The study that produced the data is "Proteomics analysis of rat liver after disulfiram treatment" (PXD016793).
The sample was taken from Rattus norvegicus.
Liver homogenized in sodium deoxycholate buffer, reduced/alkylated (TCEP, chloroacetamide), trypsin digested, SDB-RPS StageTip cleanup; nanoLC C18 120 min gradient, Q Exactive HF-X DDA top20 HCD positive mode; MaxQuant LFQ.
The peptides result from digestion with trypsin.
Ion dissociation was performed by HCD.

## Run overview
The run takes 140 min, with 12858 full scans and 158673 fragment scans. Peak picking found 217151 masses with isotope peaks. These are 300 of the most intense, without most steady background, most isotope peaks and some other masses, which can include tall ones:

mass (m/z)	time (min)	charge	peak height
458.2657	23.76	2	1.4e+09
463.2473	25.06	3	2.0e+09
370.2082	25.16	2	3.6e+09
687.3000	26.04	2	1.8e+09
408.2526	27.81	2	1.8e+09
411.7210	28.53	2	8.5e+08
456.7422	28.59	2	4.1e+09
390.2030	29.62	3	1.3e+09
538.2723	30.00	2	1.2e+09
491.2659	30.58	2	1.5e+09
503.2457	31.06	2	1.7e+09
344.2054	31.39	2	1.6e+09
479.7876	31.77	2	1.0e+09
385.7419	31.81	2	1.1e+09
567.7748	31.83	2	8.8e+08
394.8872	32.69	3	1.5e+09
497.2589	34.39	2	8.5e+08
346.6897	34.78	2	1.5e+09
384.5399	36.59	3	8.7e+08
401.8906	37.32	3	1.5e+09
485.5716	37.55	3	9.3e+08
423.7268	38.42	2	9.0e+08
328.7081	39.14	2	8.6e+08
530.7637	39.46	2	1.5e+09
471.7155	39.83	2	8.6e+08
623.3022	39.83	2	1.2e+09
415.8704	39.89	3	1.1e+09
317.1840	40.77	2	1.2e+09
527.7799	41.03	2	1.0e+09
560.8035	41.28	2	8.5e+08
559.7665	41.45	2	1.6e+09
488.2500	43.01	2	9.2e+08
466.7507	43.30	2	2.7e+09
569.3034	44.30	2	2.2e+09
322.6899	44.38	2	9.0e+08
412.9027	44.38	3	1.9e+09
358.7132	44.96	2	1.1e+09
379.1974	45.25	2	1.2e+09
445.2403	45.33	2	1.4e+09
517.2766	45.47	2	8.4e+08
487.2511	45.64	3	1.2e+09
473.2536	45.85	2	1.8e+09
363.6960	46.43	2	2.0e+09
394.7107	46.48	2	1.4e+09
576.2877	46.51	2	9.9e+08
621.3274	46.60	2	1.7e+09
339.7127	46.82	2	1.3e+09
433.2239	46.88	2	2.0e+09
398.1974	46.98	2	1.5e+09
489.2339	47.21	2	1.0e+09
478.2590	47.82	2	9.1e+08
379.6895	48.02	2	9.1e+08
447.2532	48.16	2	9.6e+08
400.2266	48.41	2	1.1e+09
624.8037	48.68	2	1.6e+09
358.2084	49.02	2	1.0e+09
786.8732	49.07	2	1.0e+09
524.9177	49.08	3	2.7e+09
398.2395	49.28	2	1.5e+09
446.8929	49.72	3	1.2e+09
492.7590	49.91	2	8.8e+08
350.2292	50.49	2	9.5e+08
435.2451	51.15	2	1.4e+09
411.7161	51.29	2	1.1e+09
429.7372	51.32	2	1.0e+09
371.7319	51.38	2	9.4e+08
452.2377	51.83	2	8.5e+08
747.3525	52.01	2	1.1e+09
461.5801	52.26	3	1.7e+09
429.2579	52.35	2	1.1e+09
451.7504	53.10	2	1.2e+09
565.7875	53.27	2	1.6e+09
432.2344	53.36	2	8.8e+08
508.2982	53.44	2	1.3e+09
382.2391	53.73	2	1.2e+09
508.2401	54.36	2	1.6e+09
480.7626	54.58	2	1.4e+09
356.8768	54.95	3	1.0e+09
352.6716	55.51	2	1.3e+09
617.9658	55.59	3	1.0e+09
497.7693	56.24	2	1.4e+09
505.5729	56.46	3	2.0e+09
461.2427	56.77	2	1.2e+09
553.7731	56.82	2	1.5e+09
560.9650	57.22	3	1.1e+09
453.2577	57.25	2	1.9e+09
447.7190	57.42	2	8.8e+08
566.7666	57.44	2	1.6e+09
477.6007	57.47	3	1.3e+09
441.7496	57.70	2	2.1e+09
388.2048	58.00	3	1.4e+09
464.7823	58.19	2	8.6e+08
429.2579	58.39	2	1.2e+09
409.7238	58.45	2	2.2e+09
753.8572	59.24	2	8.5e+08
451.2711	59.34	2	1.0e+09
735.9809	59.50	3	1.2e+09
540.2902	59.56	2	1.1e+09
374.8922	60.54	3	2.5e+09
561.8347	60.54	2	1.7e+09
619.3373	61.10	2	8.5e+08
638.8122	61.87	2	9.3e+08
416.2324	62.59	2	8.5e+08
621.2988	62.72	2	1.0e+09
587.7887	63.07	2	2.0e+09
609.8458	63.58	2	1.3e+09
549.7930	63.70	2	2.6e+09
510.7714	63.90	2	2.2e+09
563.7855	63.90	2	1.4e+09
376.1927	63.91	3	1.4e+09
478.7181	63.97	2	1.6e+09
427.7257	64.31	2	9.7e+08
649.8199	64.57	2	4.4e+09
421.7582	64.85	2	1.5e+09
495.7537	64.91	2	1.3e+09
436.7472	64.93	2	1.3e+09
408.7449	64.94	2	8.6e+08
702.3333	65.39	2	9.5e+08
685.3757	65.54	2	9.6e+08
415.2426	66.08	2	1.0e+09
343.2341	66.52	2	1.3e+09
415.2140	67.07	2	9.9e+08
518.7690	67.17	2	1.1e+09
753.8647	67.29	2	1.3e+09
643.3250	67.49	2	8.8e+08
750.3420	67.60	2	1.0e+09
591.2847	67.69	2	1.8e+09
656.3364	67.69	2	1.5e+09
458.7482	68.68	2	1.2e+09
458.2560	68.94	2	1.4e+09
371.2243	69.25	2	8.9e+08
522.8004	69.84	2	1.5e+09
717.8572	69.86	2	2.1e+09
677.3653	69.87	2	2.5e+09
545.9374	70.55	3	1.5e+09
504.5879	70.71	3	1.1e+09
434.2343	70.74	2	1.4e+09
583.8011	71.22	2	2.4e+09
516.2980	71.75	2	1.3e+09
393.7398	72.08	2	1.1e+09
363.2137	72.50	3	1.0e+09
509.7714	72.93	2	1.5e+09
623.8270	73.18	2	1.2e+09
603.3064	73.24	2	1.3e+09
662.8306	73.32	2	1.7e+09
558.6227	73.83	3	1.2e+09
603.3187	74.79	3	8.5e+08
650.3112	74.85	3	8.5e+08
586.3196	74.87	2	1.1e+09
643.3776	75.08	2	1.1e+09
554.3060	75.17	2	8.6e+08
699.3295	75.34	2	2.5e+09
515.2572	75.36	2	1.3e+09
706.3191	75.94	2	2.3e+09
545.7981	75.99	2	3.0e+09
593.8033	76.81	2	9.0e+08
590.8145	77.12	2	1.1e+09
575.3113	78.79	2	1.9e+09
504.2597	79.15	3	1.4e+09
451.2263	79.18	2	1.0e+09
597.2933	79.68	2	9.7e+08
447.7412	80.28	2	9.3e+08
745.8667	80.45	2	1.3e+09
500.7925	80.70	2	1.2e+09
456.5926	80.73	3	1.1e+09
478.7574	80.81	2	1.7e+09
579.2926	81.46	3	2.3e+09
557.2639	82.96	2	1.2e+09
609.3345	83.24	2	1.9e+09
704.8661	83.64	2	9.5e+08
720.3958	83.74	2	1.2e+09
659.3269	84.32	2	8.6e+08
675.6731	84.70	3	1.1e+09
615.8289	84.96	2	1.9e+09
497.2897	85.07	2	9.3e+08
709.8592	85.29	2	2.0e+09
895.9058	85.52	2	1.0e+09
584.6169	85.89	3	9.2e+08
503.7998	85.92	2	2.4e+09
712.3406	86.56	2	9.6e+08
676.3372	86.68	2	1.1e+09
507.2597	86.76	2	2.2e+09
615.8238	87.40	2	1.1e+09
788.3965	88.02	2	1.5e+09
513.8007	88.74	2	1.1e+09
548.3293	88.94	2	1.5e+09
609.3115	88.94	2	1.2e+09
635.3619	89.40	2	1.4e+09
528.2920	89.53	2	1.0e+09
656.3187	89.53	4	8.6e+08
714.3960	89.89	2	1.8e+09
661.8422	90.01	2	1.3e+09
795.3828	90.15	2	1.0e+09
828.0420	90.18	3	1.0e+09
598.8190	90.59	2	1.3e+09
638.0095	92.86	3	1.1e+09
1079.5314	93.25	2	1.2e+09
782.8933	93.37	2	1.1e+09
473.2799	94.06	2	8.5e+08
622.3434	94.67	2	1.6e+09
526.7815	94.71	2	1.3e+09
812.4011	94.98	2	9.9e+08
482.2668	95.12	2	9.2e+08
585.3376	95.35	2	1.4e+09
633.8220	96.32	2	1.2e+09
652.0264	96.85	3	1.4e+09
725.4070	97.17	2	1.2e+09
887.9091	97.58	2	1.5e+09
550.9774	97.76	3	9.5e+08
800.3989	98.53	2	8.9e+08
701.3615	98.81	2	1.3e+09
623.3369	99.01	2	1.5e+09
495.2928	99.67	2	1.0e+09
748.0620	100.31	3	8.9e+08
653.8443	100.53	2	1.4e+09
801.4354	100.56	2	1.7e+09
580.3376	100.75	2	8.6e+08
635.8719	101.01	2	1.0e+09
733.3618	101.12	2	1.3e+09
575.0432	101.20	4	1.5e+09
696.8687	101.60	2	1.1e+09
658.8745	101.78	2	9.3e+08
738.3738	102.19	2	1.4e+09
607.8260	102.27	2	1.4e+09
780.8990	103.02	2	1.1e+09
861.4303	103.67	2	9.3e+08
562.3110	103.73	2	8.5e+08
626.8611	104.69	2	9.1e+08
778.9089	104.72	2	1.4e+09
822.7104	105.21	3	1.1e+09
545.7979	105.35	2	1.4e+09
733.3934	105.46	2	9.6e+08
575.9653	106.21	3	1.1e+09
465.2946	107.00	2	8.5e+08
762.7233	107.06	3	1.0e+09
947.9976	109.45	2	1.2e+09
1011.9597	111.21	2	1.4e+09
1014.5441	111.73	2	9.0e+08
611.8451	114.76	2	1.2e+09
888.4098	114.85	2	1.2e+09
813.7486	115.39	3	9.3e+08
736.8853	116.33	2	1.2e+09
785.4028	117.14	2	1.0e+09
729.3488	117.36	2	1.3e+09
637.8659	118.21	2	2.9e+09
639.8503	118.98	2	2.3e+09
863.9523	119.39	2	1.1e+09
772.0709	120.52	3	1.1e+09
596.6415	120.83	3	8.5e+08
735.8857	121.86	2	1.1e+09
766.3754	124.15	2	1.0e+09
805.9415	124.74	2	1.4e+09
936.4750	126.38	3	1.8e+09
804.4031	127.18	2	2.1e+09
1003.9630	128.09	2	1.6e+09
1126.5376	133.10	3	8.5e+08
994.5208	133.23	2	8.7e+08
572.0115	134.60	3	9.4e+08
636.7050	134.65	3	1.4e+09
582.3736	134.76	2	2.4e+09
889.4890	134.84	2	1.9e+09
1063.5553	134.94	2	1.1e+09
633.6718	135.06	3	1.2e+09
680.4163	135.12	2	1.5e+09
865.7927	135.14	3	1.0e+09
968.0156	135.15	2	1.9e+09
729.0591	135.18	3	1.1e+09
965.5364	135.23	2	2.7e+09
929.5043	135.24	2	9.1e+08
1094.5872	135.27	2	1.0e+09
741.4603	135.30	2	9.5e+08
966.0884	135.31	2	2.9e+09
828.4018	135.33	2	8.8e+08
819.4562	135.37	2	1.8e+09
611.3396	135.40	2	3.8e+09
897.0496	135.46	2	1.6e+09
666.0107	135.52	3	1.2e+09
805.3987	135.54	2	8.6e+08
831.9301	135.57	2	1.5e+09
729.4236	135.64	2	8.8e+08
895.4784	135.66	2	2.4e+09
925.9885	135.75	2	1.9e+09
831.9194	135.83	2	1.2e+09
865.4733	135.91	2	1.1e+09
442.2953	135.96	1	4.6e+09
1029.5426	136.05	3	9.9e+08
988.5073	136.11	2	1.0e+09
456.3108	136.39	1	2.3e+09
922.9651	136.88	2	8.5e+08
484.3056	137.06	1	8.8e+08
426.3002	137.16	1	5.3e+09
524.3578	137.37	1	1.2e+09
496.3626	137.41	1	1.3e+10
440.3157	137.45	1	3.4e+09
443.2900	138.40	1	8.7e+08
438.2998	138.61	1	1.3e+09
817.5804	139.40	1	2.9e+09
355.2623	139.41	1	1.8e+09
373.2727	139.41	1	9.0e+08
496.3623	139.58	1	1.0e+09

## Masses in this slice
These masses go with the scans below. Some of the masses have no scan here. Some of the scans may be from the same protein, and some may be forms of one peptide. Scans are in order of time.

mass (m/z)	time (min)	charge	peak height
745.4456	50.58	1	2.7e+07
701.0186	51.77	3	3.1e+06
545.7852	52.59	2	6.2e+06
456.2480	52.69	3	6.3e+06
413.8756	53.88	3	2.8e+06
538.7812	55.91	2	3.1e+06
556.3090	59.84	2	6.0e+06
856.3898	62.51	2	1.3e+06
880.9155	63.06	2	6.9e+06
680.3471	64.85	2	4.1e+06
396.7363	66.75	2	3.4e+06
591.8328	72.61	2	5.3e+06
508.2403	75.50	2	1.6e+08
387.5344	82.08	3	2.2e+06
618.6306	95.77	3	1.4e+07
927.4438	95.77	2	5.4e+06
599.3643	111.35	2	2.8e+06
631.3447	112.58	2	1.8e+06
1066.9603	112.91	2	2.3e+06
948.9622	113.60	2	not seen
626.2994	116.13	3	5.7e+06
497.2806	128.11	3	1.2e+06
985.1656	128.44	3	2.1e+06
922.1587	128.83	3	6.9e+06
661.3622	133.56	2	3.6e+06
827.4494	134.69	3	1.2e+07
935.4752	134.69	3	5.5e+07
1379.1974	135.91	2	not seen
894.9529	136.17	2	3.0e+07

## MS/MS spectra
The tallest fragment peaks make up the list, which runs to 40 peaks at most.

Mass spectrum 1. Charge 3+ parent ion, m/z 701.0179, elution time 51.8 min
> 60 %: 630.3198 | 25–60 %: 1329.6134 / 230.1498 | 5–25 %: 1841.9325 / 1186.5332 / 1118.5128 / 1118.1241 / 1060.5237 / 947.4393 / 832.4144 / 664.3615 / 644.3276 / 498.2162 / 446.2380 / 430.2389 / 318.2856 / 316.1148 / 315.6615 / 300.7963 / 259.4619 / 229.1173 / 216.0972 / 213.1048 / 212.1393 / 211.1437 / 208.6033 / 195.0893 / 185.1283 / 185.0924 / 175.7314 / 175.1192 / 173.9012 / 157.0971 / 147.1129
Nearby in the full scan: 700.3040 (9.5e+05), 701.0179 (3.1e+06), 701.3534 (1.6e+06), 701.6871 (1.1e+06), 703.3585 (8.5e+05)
Peak assignments:
| m/z | ion |
|---|---|
| 175.1192 | y1 +R |
| 446.2380 | y4 +PSS |
| 630.3198 | y6 +PS |
| 315.6615 | y6++ |
| 832.4144 | y8 +TT |
| 947.4393 | y9 +D |
| 1060.5237 | y10 +L |
| 1329.6134 | y13 +PGD |
| 230.1498 | b2 +TK |
| 644.3276 | b6 |
| 212.1393 | b2-H2O |
| 157.0971 | internal-PS-CO |
| 185.0924 | internal-PS |
| 229.1173 | internal-DL |
| 316.1148 | internal-EDA |
| 498.2162 | internal-PGDLD |
Potential peptides:
  TKEDAVKPGDLDTTPSPSSR: good, 90%

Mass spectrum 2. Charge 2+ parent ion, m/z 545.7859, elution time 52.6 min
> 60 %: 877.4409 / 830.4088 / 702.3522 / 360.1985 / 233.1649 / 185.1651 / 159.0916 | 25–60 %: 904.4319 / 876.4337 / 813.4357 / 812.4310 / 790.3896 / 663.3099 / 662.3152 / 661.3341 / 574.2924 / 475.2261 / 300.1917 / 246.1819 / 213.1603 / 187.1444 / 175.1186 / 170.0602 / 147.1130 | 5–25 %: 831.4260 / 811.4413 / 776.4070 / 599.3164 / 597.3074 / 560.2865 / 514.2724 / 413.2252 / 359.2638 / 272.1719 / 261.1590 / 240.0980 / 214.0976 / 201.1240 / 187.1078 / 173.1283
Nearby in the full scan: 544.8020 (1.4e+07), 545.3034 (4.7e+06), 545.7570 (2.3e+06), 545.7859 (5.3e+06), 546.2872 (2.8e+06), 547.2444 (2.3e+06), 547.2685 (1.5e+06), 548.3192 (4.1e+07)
Peak assignments:
| m/z | ion |
|---|---|
| 175.1186 | y1 +R |
| 360.1985 | y3 +GQ |
| 475.2261 | y4 +D |
| 574.2924 | y5 +V |
| 702.3522 | y6 +Q |
| 830.4088 | y7 +Q |
| 261.1590 | b2 +FL |
| 599.3164 | b5-NH3 |
| 233.1649 | a2 |
Potential peptides:
  FLQQVDGQR: firm, 99%

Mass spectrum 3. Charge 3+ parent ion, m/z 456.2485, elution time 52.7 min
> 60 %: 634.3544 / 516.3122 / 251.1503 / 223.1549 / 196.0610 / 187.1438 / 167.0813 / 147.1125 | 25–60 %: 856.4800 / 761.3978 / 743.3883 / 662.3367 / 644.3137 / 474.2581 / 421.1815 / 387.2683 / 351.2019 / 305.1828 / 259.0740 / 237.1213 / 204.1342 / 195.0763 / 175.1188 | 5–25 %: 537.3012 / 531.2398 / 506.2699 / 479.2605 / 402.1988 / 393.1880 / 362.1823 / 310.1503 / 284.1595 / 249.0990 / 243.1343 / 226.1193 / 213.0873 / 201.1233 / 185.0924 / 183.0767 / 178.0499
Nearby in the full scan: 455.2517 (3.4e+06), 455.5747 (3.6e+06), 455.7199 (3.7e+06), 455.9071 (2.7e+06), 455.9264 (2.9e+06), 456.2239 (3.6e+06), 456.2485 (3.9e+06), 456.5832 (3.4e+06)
Peak assignments:
| m/z | ion |
|---|---|
| 175.1188 | y1 +R |
| 387.2683 | y3 +VL |
| 516.3122 | y4 +E |
| 251.1503 | b2 +HI |
| 479.2605 | b4 +EV |
| 362.1823 | b3-H2O |
| 223.1549 | a2 |
Potential peptides:
  HIEVEDKEVLR: firm, 99%

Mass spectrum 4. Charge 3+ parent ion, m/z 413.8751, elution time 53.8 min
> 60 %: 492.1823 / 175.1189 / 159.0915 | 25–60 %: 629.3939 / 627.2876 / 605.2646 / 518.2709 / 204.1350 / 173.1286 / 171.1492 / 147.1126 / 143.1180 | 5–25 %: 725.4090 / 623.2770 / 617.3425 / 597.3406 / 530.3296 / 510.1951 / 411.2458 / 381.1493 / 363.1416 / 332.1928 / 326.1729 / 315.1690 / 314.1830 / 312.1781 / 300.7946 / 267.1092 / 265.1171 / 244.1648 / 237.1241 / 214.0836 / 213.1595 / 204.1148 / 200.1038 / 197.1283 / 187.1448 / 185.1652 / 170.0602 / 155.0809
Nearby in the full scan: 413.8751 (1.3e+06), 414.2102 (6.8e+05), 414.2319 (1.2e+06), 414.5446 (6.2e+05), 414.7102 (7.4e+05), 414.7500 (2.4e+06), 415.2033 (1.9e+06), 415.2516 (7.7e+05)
Peak assignments:
| m/z | ion |
|---|---|
| 147.1126 | y1 +K |
| 204.1350 | y2 +G |
| 332.1928 | y3 +Q |
| 518.2709 | y4 +W |
| 617.3425 | y5 +V |
| 381.1493 | b3 +ENH |
| 510.1951 | b4 +E |
| 623.2770 | b5 +L |
| 314.1830 | y3-H2O |
| 315.1690 | y3-NH3 |
| 363.1416 | b3-H2O |
| 492.1823 | b4-H2O |
| 605.2646 | b5-H2O |
| 185.1652 | internal-LV-CO |
| 213.1595 | internal-LV |
| 267.1092 | internal-HE |
| 159.0915 | imm. W |
Potential peptides:
  ENHELVWQGK: firm, 99%

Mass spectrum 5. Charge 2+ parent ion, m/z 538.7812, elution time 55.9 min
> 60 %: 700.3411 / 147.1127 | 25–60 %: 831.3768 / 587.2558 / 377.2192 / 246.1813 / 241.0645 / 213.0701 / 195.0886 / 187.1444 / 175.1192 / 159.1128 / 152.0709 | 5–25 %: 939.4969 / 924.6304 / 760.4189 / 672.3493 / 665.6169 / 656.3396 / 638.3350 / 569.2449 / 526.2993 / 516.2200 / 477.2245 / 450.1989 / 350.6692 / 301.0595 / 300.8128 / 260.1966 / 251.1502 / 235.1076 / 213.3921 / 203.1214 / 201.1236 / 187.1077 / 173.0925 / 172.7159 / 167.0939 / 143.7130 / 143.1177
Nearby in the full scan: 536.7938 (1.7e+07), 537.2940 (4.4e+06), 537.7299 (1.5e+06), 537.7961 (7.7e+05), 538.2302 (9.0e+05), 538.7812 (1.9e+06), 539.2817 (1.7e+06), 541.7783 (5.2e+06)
Peak assignments:
| m/z | ion |
|---|---|
| 147.1127 | y1 +K |
| 246.1813 | y2 +V |
| 377.2192 | y3 +M |
| 939.4969 | y9 |
| 195.0886 | b2 +HG |
| 516.2200 | b5 +SYA |
| 587.2558 | b6 +A |
| 700.3411 | b7 +I |
| 831.3768 | b8 +M |
| 569.2449 | b6-H2O |
| 167.0939 | a2 |
| 672.3493 | a7 |
| 235.1076 | internal-YA |
Potential peptides:
  HGSYAAIMVK: firm, 99%

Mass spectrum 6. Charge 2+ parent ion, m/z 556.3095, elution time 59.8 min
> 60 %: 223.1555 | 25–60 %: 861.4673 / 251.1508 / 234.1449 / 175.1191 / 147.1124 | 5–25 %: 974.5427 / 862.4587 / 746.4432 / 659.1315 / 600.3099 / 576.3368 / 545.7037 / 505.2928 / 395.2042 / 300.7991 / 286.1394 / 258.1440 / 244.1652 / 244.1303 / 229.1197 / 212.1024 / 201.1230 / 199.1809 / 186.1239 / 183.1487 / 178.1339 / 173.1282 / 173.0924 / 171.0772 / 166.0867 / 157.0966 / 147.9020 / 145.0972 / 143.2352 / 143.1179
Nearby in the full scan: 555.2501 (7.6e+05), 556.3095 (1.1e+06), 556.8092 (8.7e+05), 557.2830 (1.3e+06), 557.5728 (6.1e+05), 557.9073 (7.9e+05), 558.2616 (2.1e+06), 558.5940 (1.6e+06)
Peak assignments:
| m/z | ion |
|---|---|
| 147.1124 | y1 +K |
| 234.1449 | y2 +S |
| 505.2928 | y5 +GTL |
| 576.3368 | y6 +A |
| 746.4432 | y8 +GL |
| 861.4673 | y9 +D |
| 974.5427 | y10 +I |
| 251.1508 | b2 +HI |
| 223.1555 | a2 |
| 173.1282 | internal-LS-CO |
| 201.1230 | internal-LS |
| 229.1197 | internal-ID |
| 286.1394 | internal-IDG |
Potential peptides:
  HIDGLAGTLSK: firm, 99%

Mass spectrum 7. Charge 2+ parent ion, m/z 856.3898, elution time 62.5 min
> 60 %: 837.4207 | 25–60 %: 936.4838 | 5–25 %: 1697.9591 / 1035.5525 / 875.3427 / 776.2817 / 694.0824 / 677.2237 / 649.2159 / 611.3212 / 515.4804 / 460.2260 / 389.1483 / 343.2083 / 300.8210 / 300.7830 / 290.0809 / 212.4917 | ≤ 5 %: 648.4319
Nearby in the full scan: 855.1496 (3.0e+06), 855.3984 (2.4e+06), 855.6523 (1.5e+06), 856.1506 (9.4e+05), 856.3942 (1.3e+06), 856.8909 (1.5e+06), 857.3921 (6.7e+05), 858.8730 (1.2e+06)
Peak assignments:
| m/z | ion |
|---|---|
| 343.2083 | y3 +PAR |
| 611.3212 | y6 +PGN |
| 837.4207 | y8 +PE |
| 936.4838 | y9 +V |
| 1035.5525 | y10 +V |
| 677.2237 | b7 |
| 776.2817 | b8 +V |
| 875.3427 | b9 +V |
| 460.2260 | y9-NH3++ |
| 290.0809 | internal-EC[Carbamidomethyl] |
| 389.1483 | internal-C[Carbamidomethyl]EV |
Potential peptides:
  SGGGEC[Carbamidomethyl]EVVPEPGNPAR: good, 90%

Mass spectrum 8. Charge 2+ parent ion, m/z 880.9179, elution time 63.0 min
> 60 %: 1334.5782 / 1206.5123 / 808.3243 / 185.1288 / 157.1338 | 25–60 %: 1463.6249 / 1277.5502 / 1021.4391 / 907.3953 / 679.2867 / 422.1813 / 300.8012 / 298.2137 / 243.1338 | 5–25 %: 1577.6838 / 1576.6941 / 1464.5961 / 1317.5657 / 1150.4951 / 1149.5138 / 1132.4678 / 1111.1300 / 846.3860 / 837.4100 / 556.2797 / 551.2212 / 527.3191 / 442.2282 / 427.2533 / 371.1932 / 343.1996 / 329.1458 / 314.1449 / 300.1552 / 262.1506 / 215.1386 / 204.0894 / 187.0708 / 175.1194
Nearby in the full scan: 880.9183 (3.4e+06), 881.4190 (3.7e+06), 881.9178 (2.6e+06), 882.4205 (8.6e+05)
Peak assignments:
| m/z | ion |
|---|---|
| 175.1194 | y1 +R |
| 262.1506 | y2 +S |
| 422.1813 | y3 +C[Carbamidomethyl] |
| 551.2212 | y4 +E |
| 679.2867 | y5 +Q |
| 808.3243 | y6 +E |
| 907.3953 | y7 +V |
| 1021.4391 | y8 +N |
| 1149.5138 | y9 +Q |
| 1206.5123 | y10 +G |
| 1277.5502 | y11 +A |
| 1334.5782 | y12 +G |
| 1463.6249 | y13 +E |
| 1576.6941 | y14 +L |
| 185.1288 | b2 +AI |
| 298.2137 | b3 +L |
| 427.2533 | b4 +E |
| 1132.4678 | y9-NH3 |
| 1317.5657 | y12-NH3 |
| 837.4100 | b9-NH3 |
| 157.1338 | a2 |
| 187.0708 | internal-EG |
| 215.1386 | internal-LE-CO |
| 243.1338 | internal-LE |
| 300.1552 | internal-LEG |
| 314.1449 | internal-GAGQ |
| 371.1932 | internal-LEGA |
| 1577.6838 | y14 isotope |
Potential peptides:
  AILEGAGQNVEQEC[Carbamidomethyl]SR: firm, 99%

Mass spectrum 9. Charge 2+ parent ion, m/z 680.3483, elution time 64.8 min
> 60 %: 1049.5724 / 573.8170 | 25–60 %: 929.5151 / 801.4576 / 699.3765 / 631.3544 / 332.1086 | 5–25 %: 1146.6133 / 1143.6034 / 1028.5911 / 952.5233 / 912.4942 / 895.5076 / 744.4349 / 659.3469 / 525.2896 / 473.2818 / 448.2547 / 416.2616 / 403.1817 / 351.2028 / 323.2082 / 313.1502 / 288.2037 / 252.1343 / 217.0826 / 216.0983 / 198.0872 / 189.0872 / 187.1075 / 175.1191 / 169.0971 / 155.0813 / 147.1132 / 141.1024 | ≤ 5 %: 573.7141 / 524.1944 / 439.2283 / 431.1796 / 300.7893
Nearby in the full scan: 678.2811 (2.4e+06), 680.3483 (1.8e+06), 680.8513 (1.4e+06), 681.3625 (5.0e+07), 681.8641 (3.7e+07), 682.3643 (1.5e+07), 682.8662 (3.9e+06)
Peak assignments:
| m/z | ion |
|---|---|
| 175.1191 | y1 +R |
| 288.2037 | y2 +I |
| 416.2616 | y3 +Q |
| 631.3544 | y5 +SQ |
| 744.4349 | y6 +I |
| 801.4576 | y7 +G |
| 929.5151 | y8 +Q |
| 1028.5911 | y9 +V |
| 1143.6034 | y10 +D |
| 217.0826 | b2 +SE |
| 332.1086 | b3 +D |
| 431.1796 | b4 +V |
| 912.4942 | y8-NH3 |
| 189.0872 | a2 |
| 403.1817 | a4 |
Potential peptides:
  SEDVQGISQQIR: firm, 99%

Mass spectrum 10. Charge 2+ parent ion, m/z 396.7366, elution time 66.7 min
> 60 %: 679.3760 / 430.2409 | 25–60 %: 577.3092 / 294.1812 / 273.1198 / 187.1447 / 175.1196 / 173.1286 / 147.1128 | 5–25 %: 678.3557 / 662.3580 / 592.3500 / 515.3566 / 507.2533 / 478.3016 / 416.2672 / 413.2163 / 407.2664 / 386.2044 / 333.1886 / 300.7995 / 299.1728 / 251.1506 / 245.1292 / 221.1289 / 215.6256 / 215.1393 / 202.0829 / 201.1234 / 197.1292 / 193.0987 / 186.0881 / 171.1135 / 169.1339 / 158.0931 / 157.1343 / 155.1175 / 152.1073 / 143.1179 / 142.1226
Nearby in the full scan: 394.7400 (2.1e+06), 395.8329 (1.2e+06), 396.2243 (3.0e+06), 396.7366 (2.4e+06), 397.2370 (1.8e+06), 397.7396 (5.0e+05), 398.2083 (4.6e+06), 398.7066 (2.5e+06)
Peak assignments:
| m/z | ion |
|---|---|
| 147.1128 | y1 +K |
| 294.1812 | y2 +F |
| 407.2664 | y3 +L |
| 478.3016 | y4 +A |
| 592.3500 | y5 +N |
| 679.3760 | y6 +S |
| 201.1234 | b2 +LS |
| 386.2044 | b4 +NA |
| 662.3580 | y6-NH3 |
| 173.1286 | a2 |
| 273.1198 | internal-SNA |
| 299.1728 | internal-NAL |
Potential peptides:
  LSNALFK: good, 90%

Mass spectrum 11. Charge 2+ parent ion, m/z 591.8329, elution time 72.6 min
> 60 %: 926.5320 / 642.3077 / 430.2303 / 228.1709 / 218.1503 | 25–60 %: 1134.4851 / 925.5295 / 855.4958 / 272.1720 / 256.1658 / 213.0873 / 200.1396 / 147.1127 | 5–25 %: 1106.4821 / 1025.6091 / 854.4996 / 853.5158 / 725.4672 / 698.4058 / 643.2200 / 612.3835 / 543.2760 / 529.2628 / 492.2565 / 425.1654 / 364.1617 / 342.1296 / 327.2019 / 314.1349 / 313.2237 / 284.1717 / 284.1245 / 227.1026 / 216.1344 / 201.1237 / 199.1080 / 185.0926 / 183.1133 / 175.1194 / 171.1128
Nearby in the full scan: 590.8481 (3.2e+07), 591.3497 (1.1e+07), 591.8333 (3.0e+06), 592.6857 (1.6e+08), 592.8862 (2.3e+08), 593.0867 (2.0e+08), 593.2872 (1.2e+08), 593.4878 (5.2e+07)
Peak assignments:
| m/z | ion |
|---|---|
| 175.1194 | y1 +R |
| 272.1720 | y2 +P |
| 612.3835 | y5 +QLV |
| 725.4672 | y6 +L |
Potential peptides:
  SNQQLQLVPR: good, 90%

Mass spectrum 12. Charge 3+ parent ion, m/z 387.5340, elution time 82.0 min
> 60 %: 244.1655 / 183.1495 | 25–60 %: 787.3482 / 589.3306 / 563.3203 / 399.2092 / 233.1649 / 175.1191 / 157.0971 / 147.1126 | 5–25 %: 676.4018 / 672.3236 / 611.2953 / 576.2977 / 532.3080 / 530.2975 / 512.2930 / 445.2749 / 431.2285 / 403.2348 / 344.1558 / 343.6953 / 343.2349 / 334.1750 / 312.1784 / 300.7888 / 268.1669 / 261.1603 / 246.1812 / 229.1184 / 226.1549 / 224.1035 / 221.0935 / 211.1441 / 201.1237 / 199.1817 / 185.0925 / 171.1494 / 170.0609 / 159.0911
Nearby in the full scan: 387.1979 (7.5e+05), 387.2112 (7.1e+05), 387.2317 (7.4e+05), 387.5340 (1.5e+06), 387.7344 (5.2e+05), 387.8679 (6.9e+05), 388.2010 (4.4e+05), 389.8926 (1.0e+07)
Peak assignments:
| m/z | ion |
|---|---|
| 175.1191 | y1 +R |
| 312.1784 | y2 +H |
| 399.2092 | y3 +S |
| 512.2930 | y4 +I |
| 672.3236 | y5 +C[Carbamidomethyl] |
| 787.3482 | y6 +D |
| 261.1603 | b2 +FI |
| 233.1649 | a2 |
Potential peptides:
  FIIDC[Carbamidomethyl]ISHR: firm, 99%

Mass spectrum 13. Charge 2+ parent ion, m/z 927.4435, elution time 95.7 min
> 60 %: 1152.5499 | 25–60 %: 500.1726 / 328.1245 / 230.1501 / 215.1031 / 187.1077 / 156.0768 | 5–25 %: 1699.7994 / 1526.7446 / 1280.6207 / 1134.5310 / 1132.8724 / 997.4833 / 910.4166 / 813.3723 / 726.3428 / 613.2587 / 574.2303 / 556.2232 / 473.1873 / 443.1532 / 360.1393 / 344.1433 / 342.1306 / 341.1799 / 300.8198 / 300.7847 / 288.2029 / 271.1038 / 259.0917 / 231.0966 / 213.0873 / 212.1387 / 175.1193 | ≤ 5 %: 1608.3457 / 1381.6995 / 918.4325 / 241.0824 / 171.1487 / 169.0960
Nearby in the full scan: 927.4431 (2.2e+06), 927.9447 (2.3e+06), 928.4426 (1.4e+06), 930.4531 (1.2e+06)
Peak assignments:
| m/z | ion |
|---|---|
| 156.0768 | y1 +H |
| 271.1038 | y2 +D |
| 328.1245 | y3 +G |
| 443.1532 | y4 +D |
| 500.1726 | y5 +G |
| 613.2587 | y6 +L |
| 726.3428 | y7 +L |
| 813.3723 | y8 +S |
| 1152.5499 | y11 +PEL |
| 1381.6995 | y13 +TK |
| 215.1031 | b2 +DV |
| 344.1433 | b3 +E |
| 473.1873 | b4 +E |
| 574.2303 | b5 +T |
| 1526.7446 | b14 |
| 1134.5310 | y11-H2O |
| 556.2232 | b5-H2O |
| 910.4166 | b8-H2O |
| 187.1077 | a2 |
| 918.4325 | p-H2O++ |
| 212.1387 | internal-TK-H2O |
| 213.0873 | internal-ET-H2O |
| 230.1501 | internal-TK |
| 231.0966 | internal-ET |
| 241.0824 | internal-EE-H2O |
| 259.0917 | internal-EE |
| 342.1306 | internal-EET-H2O |
| 360.1393 | internal-EET |
Potential peptides:
  DVEETKPELSLLGDGDH: firm, 99%

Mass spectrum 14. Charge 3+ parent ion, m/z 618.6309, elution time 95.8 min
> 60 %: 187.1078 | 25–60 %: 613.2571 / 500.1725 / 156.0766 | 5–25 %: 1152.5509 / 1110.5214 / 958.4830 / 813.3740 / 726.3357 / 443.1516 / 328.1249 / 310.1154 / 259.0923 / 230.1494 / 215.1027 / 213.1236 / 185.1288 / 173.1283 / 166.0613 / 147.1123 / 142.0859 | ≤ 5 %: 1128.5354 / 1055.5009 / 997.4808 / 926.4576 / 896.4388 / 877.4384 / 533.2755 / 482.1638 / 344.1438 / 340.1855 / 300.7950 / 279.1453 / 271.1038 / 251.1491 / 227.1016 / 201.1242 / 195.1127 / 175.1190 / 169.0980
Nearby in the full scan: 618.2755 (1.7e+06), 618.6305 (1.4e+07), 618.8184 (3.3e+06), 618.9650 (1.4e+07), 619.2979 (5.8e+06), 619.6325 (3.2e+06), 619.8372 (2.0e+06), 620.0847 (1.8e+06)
Same neutral mass as scan 13, at another charge and at about the same time. The peaks in common include scan 13's y2, y3, y4, y5, y6, y7, y8 and y11.
Peak assignments:
| m/z | ion |
|---|---|
| 156.0766 | y1 +H |
| 271.1038 | y2 +D |
| 328.1249 | y3 +G |
| 443.1516 | y4 +D |
| 500.1725 | y5 +G |
| 613.2571 | y6 +L |
| 726.3357 | y7 +L |
| 813.3740 | y8 +S |
| 926.4576 | y9 +L |
| 1055.5009 | y10 +E |
| 1152.5509 | y11 +P |
| 215.1027 | b2 +DV |
| 344.1438 | b3 +E |
| 1128.5354 | b10 |
| 310.1154 | y3-H2O |
| 482.1638 | y5-H2O |
| 1110.5214 | b10-H2O |
| 187.1078 | a2 |
| 173.1283 | internal-LS-CO |
| 201.1242 | internal-LS |
| 227.1016 | internal-PE |
| 230.1494 | internal-TK |
| 259.0923 | internal-EE |
| 340.1855 | internal-PEL |
Potential peptides:
  DVEETKPELSLLGDGDH: firm, 99%

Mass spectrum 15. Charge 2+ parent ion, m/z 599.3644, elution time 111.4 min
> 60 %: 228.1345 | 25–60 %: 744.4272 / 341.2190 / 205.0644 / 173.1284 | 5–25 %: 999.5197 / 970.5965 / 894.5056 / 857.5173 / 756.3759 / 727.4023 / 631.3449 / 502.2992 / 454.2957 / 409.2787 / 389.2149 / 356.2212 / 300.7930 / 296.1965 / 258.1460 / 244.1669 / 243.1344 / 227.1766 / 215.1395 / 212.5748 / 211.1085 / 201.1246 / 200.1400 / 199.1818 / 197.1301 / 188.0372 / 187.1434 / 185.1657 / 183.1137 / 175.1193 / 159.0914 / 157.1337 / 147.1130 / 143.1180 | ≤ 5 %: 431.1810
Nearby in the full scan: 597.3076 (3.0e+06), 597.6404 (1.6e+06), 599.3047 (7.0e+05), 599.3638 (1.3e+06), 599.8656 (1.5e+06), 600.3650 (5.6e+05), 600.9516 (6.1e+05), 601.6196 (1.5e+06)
Peak assignments:
| m/z | ion |
|---|---|
| 147.1130 | y1 +K |
| 389.2149 | y3 +NQ |
| 502.2992 | y4 +L |
| 631.3449 | y5 +E |
| 744.4272 | y6 +I |
| 857.5173 | y7 +I |
| 970.5965 | y8 +I |
| 228.1345 | b2 +LN |
| 341.2190 | b3 +I |
| 258.1460 | y2-NH3 |
| 727.4023 | y6-NH3 |
| 211.1085 | b2-NH3 |
| 200.1400 | a2 |
| 199.1818 | internal-II-CO |
| 215.1395 | internal-IE-CO |
| 227.1766 | internal-II |
| 243.1344 | internal-IE |
| 356.2212 | internal-IIE |
Potential peptides:
  LNIIIELNQK: firm, 99%

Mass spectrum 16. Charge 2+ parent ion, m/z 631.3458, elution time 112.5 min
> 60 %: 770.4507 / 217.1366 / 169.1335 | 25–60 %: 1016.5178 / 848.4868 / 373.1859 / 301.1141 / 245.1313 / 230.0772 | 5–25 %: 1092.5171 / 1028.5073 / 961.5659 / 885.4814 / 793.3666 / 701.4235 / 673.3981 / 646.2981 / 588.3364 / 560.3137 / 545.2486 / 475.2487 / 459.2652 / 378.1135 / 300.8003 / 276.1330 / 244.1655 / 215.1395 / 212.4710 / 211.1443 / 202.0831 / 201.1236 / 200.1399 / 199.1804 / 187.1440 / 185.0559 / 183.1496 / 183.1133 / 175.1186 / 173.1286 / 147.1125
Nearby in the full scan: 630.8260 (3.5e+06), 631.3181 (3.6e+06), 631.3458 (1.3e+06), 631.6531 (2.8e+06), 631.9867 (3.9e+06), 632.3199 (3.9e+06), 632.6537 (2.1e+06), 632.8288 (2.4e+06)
Peak assignments:
| m/z | ion |
|---|---|
| 147.1125 | y1 +K |
| 244.1655 | y2 +P |
| 475.2487 | y5 +GSS |
| 588.3364 | y6 +I |
| 701.4235 | y7 +L |
| 848.4868 | y8 +F |
| 961.5659 | y9 +L |
| 230.0772 | b2 +DN |
| 301.1141 | b3 +A |
| 202.0831 | a2 |
Potential peptides:
  DNALFLIGSSPK: firm, 99%

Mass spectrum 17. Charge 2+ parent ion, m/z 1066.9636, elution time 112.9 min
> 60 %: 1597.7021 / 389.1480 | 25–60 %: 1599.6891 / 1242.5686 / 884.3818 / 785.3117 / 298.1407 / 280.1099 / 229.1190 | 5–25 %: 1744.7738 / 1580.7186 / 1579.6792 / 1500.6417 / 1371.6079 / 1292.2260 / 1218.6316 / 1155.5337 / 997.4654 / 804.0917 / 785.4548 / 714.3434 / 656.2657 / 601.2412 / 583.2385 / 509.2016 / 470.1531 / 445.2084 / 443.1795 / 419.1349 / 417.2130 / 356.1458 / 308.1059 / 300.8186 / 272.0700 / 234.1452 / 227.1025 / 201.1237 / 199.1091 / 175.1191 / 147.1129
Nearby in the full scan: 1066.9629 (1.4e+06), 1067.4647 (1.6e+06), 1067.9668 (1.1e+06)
Peak assignments:
| m/z | ion |
|---|---|
| 147.1129 | y1 +K |
| 234.1452 | y2 +S |
| 509.2016 | y4 +C[Carbamidomethyl]D |
| 656.2657 | y5 +F |
| 785.3117 | y6 +E |
| 884.3818 | y7 +V |
| 997.4654 | y8 +L |
| 1155.5337 | y10 +SA |
| 1242.5686 | y11 +S |
| 1371.6079 | y12 +E |
| 1500.6417 | y13 +E |
| 1597.7021 | y14 +P |
| 1744.7738 | y15 +F |
| 229.1190 | b2 +VE |
| 389.1480 | b3 +C[Carbamidomethyl] |
| 1579.6792 | y14-H2O |
| 201.1237 | a2 |
| 199.1091 | internal-PE-CO |
| 227.1025 | internal-PE |
| 280.1099 | internal-C[Carbamidomethyl]F-CO |
| 308.1059 | internal-C[Carbamidomethyl]F |
| 356.1458 | internal-PEE |
| 443.1795 | internal-PEES |
| 601.2412 | internal-PEESSA |
Potential peptides:
  VEC[Carbamidomethyl]FPEESSALVEFC[Carbamidomethyl]DSK: firm, 99%

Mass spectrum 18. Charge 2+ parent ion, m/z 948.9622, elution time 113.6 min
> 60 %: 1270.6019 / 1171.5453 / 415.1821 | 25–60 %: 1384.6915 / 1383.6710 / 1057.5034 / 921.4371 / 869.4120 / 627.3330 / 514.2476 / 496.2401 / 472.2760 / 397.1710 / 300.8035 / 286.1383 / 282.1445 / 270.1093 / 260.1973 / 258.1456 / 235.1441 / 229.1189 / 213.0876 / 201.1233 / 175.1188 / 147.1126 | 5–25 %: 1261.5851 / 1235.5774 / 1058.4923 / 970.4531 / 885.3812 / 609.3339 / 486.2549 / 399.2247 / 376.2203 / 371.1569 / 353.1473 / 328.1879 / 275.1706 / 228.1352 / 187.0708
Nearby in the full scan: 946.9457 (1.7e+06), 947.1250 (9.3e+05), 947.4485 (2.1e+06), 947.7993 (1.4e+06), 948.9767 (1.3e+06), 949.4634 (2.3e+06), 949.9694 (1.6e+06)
Peak assignments:
| m/z | ion |
|---|---|
| 147.1126 | y1 +K |
| 260.1973 | y2 +L |
| 869.4120 | y7 |
| 970.4531 | y8 +T |
| 1057.5034 | y9 +S |
| 1171.5453 | y10 +N |
| 1270.6019 | y11 +V |
| 1383.6710 | y12 +I |
| 229.1189 | b2 +EV |
| 415.1821 | b4 +AD |
| 514.2476 | b5 +V |
| 627.3330 | b6 +I |
| 282.1445 | b3-H2O |
| 397.1710 | b4-H2O |
| 496.2401 | b5-H2O |
| 609.3339 | b6-H2O |
| 201.1233 | a2 |
| 486.2549 | a5 |
| 187.0708 | internal-AD |
| 228.1352 | internal-NL |
| 286.1383 | internal-VAD |
| 328.1879 | internal-DVI |
| 399.2247 | internal-ADVI |
Potential peptides:
  EVADVIVNSTSC[Carbamidomethyl]TFNLK: good, 90%

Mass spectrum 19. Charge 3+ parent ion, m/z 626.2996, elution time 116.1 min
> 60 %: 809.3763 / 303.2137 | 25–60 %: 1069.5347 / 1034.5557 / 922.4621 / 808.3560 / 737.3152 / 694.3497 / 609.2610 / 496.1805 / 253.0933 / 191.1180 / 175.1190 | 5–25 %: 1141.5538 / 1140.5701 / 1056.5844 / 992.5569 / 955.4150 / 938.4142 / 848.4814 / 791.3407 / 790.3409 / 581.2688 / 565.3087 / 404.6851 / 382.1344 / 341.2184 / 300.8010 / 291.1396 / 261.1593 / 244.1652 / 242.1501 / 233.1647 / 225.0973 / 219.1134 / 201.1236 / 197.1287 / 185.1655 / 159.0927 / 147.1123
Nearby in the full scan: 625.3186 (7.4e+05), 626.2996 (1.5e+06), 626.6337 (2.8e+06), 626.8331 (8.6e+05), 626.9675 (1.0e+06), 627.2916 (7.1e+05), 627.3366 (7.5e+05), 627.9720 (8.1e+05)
Peak assignments:
| m/z | ion |
|---|---|
| 175.1190 | y1 +R |
| 303.2137 | y2 +K |
| 565.3087 | y4 +FD |
| 694.3497 | y5 +E |
| 809.3763 | y6 +D |
| 922.4621 | y7 +L |
| 1069.5347 | y8 +F |
| 1140.5701 | y9 +A |
| 253.0933 | b2 +DH |
| 382.1344 | b3 +E |
| 496.1805 | b4 +N |
| 609.2610 | b5 +I |
| 737.3152 | b6 +Q |
| 808.3560 | b7 +A |
| 404.6851 | b7++ |
| 955.4150 | b8 +F |
| 790.3409 | b7-H2O |
| 791.3407 | b7-NH3 |
| 225.0973 | a2 |
| 581.2688 | a5 |
| 191.1180 | internal-AF-CO |
| 219.1134 | internal-AF |
| 233.1647 | internal-FL-CO |
| 242.1501 | internal-IQ |
| 261.1593 | internal-FL |
Potential peptides:
  DHENIQAFLDEFDKR: firm, 99%

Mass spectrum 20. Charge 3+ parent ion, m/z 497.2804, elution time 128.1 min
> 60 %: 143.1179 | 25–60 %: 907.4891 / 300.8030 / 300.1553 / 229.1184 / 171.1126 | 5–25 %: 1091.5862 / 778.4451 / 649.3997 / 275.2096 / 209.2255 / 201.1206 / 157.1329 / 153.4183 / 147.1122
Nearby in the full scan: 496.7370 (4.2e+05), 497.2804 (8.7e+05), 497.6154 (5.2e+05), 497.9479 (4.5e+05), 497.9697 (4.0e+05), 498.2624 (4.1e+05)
Peak assignments:
| m/z | ion |
|---|---|
| 147.1122 | y1 +K |
| 275.2096 | y2 +K |
| 649.3997 | y5 +FVQ |
| 778.4451 | y6 +E |
| 907.4891 | y7 +E |
| 171.1126 | b2 +AV |
| 143.1179 | a2 |
| 229.1184 | internal-LD |
| 300.1553 | internal-LDA |
Potential peptides:
  AVLDAIEEFVQKK: firm, 99%

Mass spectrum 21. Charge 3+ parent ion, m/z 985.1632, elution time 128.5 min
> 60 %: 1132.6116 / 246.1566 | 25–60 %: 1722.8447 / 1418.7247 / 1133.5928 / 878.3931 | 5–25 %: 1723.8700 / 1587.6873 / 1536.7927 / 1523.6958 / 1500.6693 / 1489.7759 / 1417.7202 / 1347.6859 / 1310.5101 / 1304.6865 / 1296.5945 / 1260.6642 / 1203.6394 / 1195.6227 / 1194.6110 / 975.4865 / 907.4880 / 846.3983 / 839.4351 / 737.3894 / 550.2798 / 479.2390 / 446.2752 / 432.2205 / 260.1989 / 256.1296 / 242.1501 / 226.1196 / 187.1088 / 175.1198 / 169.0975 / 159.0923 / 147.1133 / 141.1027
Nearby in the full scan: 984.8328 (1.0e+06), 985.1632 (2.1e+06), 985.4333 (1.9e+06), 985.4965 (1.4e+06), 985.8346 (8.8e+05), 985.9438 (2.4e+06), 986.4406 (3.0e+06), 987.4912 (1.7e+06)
Peak assignments:
| m/z | ion |
|---|---|
| 175.1198 | y1 +R |
| 737.3894 | y6 |
| 907.4880 | y8 +GL |
| 1132.6116 | y10 +PQ |
| 1203.6394 | y11 +A |
| 1304.6865 | y12 +T |
| 242.1501 | b2 +IQ |
Potential peptides:
  IQNQDFTVDLSTNTATAPQGLSFTVQR via the M+1 peak: good, 85%

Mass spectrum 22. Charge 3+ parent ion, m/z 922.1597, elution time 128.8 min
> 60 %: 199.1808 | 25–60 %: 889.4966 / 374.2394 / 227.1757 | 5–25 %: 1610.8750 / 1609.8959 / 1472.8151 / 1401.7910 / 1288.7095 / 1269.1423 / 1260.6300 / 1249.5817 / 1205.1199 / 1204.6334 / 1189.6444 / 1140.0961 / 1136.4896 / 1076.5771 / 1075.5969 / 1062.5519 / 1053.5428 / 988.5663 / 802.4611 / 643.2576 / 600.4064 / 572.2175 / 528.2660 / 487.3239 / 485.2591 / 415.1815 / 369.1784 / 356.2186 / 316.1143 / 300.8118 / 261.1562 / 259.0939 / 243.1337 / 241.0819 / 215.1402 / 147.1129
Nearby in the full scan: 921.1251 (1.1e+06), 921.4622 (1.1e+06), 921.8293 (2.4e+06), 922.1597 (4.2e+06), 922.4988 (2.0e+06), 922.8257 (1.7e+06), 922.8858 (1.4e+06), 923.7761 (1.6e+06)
Peak assignments:
| m/z | ion |
|---|---|
| 147.1129 | y1 +K |
| 261.1562 | y2 +N |
| 374.2394 | y3 +L |
| 487.3239 | y4 +I |
| 600.4064 | y5 +L |
| 802.4611 | y7 +SD |
| 889.4966 | y8 +S |
| 988.5663 | y9 +V |
| 1075.5969 | y10 +S |
| 1189.6444 | y11 +N |
| 1288.7095 | y12 +V |
| 1401.7910 | y13 +I |
| 1472.8151 | y14 +A |
| 1609.8959 | y15 +H |
| 1140.0961 | y22++ |
| 1204.6334 | y23++ +E |
| 1269.1423 | y24++ +E |
| 227.1757 | b2 +LI |
| 356.2186 | b3 +E |
| 485.2591 | b4 +E |
| 1053.5428 | y20-NH3++ |
| 1260.6300 | y24-NH3++ |
| 199.1808 | a2 |
| 215.1402 | internal-IE-CO |
| 241.0819 | internal-EE-H2O |
| 243.1337 | internal-IE |
| 259.0939 | internal-EE |
| 316.1143 | internal-EEG |
| 415.1815 | internal-EEGV |
Potential peptides:
  LIEEGVQNAEAHAIVNSVSSDLILNK via the M+1 peak: firm, 99%

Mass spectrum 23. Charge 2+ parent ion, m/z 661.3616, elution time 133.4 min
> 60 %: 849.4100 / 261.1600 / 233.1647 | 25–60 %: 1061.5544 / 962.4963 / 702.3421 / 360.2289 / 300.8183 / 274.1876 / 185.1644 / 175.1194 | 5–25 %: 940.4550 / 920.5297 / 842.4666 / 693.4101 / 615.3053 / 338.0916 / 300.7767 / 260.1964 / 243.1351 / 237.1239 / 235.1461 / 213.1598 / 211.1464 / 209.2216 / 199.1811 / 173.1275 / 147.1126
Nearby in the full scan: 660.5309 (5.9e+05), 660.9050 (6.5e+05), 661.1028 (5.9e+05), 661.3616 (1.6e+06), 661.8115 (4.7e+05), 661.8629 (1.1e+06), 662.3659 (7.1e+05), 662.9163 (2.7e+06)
Peak assignments:
| m/z | ion |
|---|---|
| 175.1194 | y1 +R |
| 274.1876 | y2 +V |
| 615.3053 | y5 +PED |
| 702.3421 | y6 +S |
| 849.4100 | y7 +F |
| 962.4963 | y8 +L |
| 1061.5544 | y9 +V |
| 261.1600 | b2 +FL |
| 360.2289 | b3 +V |
| 233.1647 | a2 |
| 185.1644 | internal-LV-CO |
| 213.1598 | internal-LV |
Potential peptides:
  FLVLFSPEDVR: firm, 99%

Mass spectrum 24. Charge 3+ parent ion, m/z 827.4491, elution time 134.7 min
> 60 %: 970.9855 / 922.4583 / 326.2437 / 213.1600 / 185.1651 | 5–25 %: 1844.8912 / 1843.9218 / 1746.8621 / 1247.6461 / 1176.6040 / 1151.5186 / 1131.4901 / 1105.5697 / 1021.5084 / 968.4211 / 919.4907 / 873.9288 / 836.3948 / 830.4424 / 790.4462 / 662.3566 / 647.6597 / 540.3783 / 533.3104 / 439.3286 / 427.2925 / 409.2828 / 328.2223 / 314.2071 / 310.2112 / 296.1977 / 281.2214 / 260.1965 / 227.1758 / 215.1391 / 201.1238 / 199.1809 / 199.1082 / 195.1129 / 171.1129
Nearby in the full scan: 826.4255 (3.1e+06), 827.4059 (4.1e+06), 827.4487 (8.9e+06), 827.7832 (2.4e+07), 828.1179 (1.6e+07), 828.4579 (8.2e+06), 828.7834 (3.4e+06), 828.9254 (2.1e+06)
Peak assignments:
| m/z | ion |
|---|---|
| 260.1965 | y2 +LK |
| 533.3104 | y4 +C[Carbamidomethyl]I |
| 662.3566 | y5 +E |
| 790.4462 | y6 +K |
| 919.4907 | y7 +E |
| 1105.5697 | y8 +W |
| 1176.6040 | y9 +A |
| 1247.6461 | y10 +A |
| 1746.8621 | y14 |
| 873.9288 | y14++ |
| 1843.9218 | y15 +P |
| 922.4583 | y15++ |
| 970.9855 | y16++ +P |
| 1021.5084 | y17++ +T |
| 213.1600 | b2 +VI |
| 326.2437 | b3 +L |
| 439.3286 | b4 +I |
| 540.3783 | b5 +T |
| 185.1651 | a2 |
| 171.1129 | internal-TP-CO |
| 195.1129 | internal-PP |
| 199.1082 | internal-TP |
| 199.1809 | internal-IL-CO |
| 215.1391 | internal-IT |
| 227.1758 | internal-IL |
| 310.2112 | internal-LIT-H2O |
| 328.2223 | internal-LIT |
Potential peptides:
  VILITPPPLC[Carbamidomethyl]EAAWEKEC[Carbamidomethyl]ILK: firm, 99%

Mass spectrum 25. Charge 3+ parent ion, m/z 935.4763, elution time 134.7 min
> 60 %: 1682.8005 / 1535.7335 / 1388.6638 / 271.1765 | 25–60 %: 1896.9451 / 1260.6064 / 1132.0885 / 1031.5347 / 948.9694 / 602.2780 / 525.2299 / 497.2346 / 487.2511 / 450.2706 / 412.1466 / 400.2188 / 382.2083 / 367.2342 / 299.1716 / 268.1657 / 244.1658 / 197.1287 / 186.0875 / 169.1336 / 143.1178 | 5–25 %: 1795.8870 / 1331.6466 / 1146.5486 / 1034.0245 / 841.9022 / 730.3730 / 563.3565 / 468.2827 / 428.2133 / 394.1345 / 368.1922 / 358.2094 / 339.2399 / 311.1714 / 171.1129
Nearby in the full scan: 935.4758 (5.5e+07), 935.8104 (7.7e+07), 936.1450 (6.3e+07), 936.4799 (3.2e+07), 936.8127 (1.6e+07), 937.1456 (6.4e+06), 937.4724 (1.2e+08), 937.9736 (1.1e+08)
Peak assignments:
| m/z | ion |
|---|---|
| 244.1658 | y2 +PK |
| 358.2094 | y3 +N |
| 487.2511 | y4 +E |
| 602.2780 | y5 +D |
| 730.3730 | y6 +K |
| 1031.5347 | y9 +STL |
| 1260.6064 | y11 +ND |
| 1331.6466 | y12 +A |
| 1388.6638 | y13 +G |
| 1535.7335 | y14 +F |
| 1682.8005 | y15 +F |
| 841.9022 | y15++ |
| 1795.8870 | y16 +I |
| 1896.9451 | y17 +T |
| 948.9694 | y17++ |
| 1034.0245 | y19++ +AV |
| 1132.0885 | y21++ +PV |
| 186.0875 | b3 +GAG |
| 299.1716 | b4 +L |
| 428.2133 | b5 +E |
| 525.2299 | b6-NH3 |
| 271.1765 | a4 |
| 400.2188 | a5 |
| 143.1178 | internal-GL-CO |
| 169.1336 | internal-PV-CO |
| 171.1129 | internal-GL |
| 197.1287 | internal-PV |
| 268.1657 | internal-PVA |
| 311.1714 | internal-NPV |
| 367.2342 | internal-PVAV |
| 382.2083 | internal-NPVA |
| 468.2827 | internal-PVAVT |
Potential peptides:
  GAGLENPVAVTIFFGANDSTLKDENPK: firm, 99%

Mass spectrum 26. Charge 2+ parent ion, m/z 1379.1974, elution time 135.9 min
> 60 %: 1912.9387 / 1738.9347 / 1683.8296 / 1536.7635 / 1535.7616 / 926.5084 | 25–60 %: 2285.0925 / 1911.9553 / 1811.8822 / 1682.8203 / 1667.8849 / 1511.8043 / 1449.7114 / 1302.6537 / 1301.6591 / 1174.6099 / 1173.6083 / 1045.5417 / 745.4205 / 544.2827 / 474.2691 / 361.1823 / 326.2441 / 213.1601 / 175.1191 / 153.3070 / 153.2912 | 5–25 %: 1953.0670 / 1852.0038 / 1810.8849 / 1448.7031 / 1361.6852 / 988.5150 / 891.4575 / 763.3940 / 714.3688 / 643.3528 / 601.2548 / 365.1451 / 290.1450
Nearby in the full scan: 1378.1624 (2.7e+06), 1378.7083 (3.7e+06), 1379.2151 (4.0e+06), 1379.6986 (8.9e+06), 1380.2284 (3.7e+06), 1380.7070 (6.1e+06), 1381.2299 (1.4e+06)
Peak assignments:
| m/z | ion |
|---|---|
| 175.1191 | y1 +R |
| 290.1450 | y2 +D |
| 361.1823 | y3 +A |
| 474.2691 | y4 +L |
| 745.4205 | y7 +GTL |
| 988.5150 | y9 +GW |
| 1045.5417 | y10 +G |
| 1173.6083 | y11 +Q |
| 1302.6537 | y12 +Q[Deamidated] |
| 1449.7114 | y13 +F |
| 1536.7635 | y14 +S |
| 1683.8296 | y15 +F |
| 1811.8822 | y16 +Q |
| 1912.9387 | y17 +T |
| 2285.0925 | y21 |
| 213.1601 | b2 +VL |
| 326.2441 | b3 +L |
| 714.3688 | b7-H2O |
| 1174.6099 | y11 isotope |
Potential peptides:
  VLLFGDSITQFSFQ[Deamidated]QGGWGTLLADR: fair, 65%
  VLLFGDSITQ[Deamidated]FSFQQGGWGTLLADR: speculative, 25%

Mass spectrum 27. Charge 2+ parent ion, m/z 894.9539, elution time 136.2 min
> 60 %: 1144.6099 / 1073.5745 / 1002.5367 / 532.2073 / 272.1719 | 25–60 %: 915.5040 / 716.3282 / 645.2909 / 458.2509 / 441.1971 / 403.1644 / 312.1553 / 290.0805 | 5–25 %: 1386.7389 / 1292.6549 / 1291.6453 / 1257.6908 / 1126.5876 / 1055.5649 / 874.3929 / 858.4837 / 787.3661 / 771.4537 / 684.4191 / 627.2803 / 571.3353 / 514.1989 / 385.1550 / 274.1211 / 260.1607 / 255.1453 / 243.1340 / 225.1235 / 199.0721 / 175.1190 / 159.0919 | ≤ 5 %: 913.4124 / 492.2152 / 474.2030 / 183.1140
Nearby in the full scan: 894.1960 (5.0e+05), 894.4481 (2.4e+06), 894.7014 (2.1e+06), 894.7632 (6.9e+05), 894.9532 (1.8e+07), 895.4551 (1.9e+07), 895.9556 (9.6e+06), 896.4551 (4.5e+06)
Peak assignments:
| m/z | ion |
|---|---|
| 175.1190 | y1 +R |
| 272.1719 | y2 +P |
| 458.2509 | y3 +W |
| 571.3353 | y4 +L |
| 684.4191 | y5 +L |
| 771.4537 | y6 +S |
| 858.4837 | y7 +S |
| 915.5040 | y8 +G |
| 1002.5367 | y9 +S |
| 1073.5745 | y10 +A |
| 1144.6099 | y11 +A |
| 1257.6908 | y12 +L |
| 1386.7389 | y13 +E |
| 243.1340 | b2 +[Acetyl]-SL |
| 403.1644 | b3 +C[Carbamidomethyl] |
| 532.2073 | b4 +E |
| 645.2909 | b5 +L |
| 716.3282 | b6 +A |
| 787.3661 | b7 +A |
| 874.3929 | b8 +S |
| 255.1453 | y2-NH3 |
| 1055.5649 | y10-H2O |
| 225.1235 | b2-H2O |
| 385.1550 | b3-H2O |
| 514.1989 | b4-H2O |
| 627.2803 | b5-H2O |
| 913.4124 | b9-H2O |
| 274.1211 | internal-LC[Carbamidomethyl] |
| 290.0805 | internal-C[Carbamidomethyl]E |
| 474.2030 | internal-C[Carbamidomethyl]ELA |
| 159.0919 | imm. W |
Potential peptides:
  [Acetyl]-SLC[Carbamidomethyl]ELAASGSSLLWPR: firm, 99%

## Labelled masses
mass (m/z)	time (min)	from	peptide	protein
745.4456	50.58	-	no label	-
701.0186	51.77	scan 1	TKEDAVKPGDLDTTPSPSSR	Parp14
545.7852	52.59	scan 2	FLQQVDGQR	Parp14
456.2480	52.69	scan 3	HIEVEDKEVLR	Parp14
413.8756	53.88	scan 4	ENHELVWQGK	Parp14
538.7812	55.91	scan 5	HGSYAAIMVK	Parp14
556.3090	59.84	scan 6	HIDGLAGTLSK	Parp14
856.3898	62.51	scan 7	SGGGEC[Carbamidomethyl]EVVPEPGNPAR	Parp14
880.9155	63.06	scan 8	AILEGAGQNVEQEC[Carbamidomethyl]SR	Parp14
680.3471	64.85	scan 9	SEDVQGISQQIR	Parp14
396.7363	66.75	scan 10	LSNALFK	Parp14
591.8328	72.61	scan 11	SNQQLQLVPR	Parp14
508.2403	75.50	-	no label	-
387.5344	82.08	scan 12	FIIDC[Carbamidomethyl]ISHR	Parp14
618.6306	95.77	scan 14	DVEETKPELSLLGDGDH	Iah1
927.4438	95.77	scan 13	DVEETKPELSLLGDGDH	Iah1
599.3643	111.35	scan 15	LNIIIELNQK	Parp14
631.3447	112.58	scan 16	DNALFLIGSSPK	Parp14
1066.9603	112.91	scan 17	VEC[Carbamidomethyl]FPEESSALVEFC[Carbamidomethyl]DSK	Parp14
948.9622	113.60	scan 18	EVADVIVNSTSC[Carbamidomethyl]TFNLK	Parp14
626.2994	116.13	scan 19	DHENIQAFLDEFDKR	Parp14
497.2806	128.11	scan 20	AVLDAIEEFVQKK	Parp14
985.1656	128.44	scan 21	IQNQDFTVDLSTNTATAPQGLSFTVQR via the M+1 peak	Parp14
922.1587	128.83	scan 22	LIEEGVQNAEAHAIVNSVSSDLILNK via the M+1 peak	Parp14
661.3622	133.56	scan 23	FLVLFSPEDVR	Parp14
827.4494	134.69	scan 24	VILITPPPLC[Carbamidomethyl]EAAWEKEC[Carbamidomethyl]ILK	Iah1
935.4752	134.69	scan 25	GAGLENPVAVTIFFGANDSTLKDENPK	Iah1
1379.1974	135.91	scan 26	VLLFGDSITQFSFQ[Deamidated]QGGWGTLLADR (site uncertain)	Iah1
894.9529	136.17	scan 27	[Acetyl]-SLC[Carbamidomethyl]ELAASGSSLLWPR	Iah1

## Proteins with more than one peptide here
- Scans 1, 2, 3, 4, 5, 6, 7, 8, 9, 10, 11, 12, 15, 16, 17, 18, 19, 20, 21, 22 and 23: 21 peptides of Poly [ADP-ribose] polymerase (Parp14, F1LZ05). These scans cover residues 37-64, 71-80, 110-129, 200-218, 257-274, 432-443, 538-553, 565-576, 593-603, 618-627, 820-830, 1005-1030, 1163-1177, 1226-1242, 1248-1263, 1332-1344, 1468-1477 and 1557-1583 of its 1787 residues.
- Scans 13, 14, 24, 25, 26 and 27: 5 peptides of Isoamyl acetate-hydrolyzing esterase 1 homolog (Iah1, Q711G3). These scans cover residues 2-42, 73-99, 128-148 and 233-249 of its 249 residues.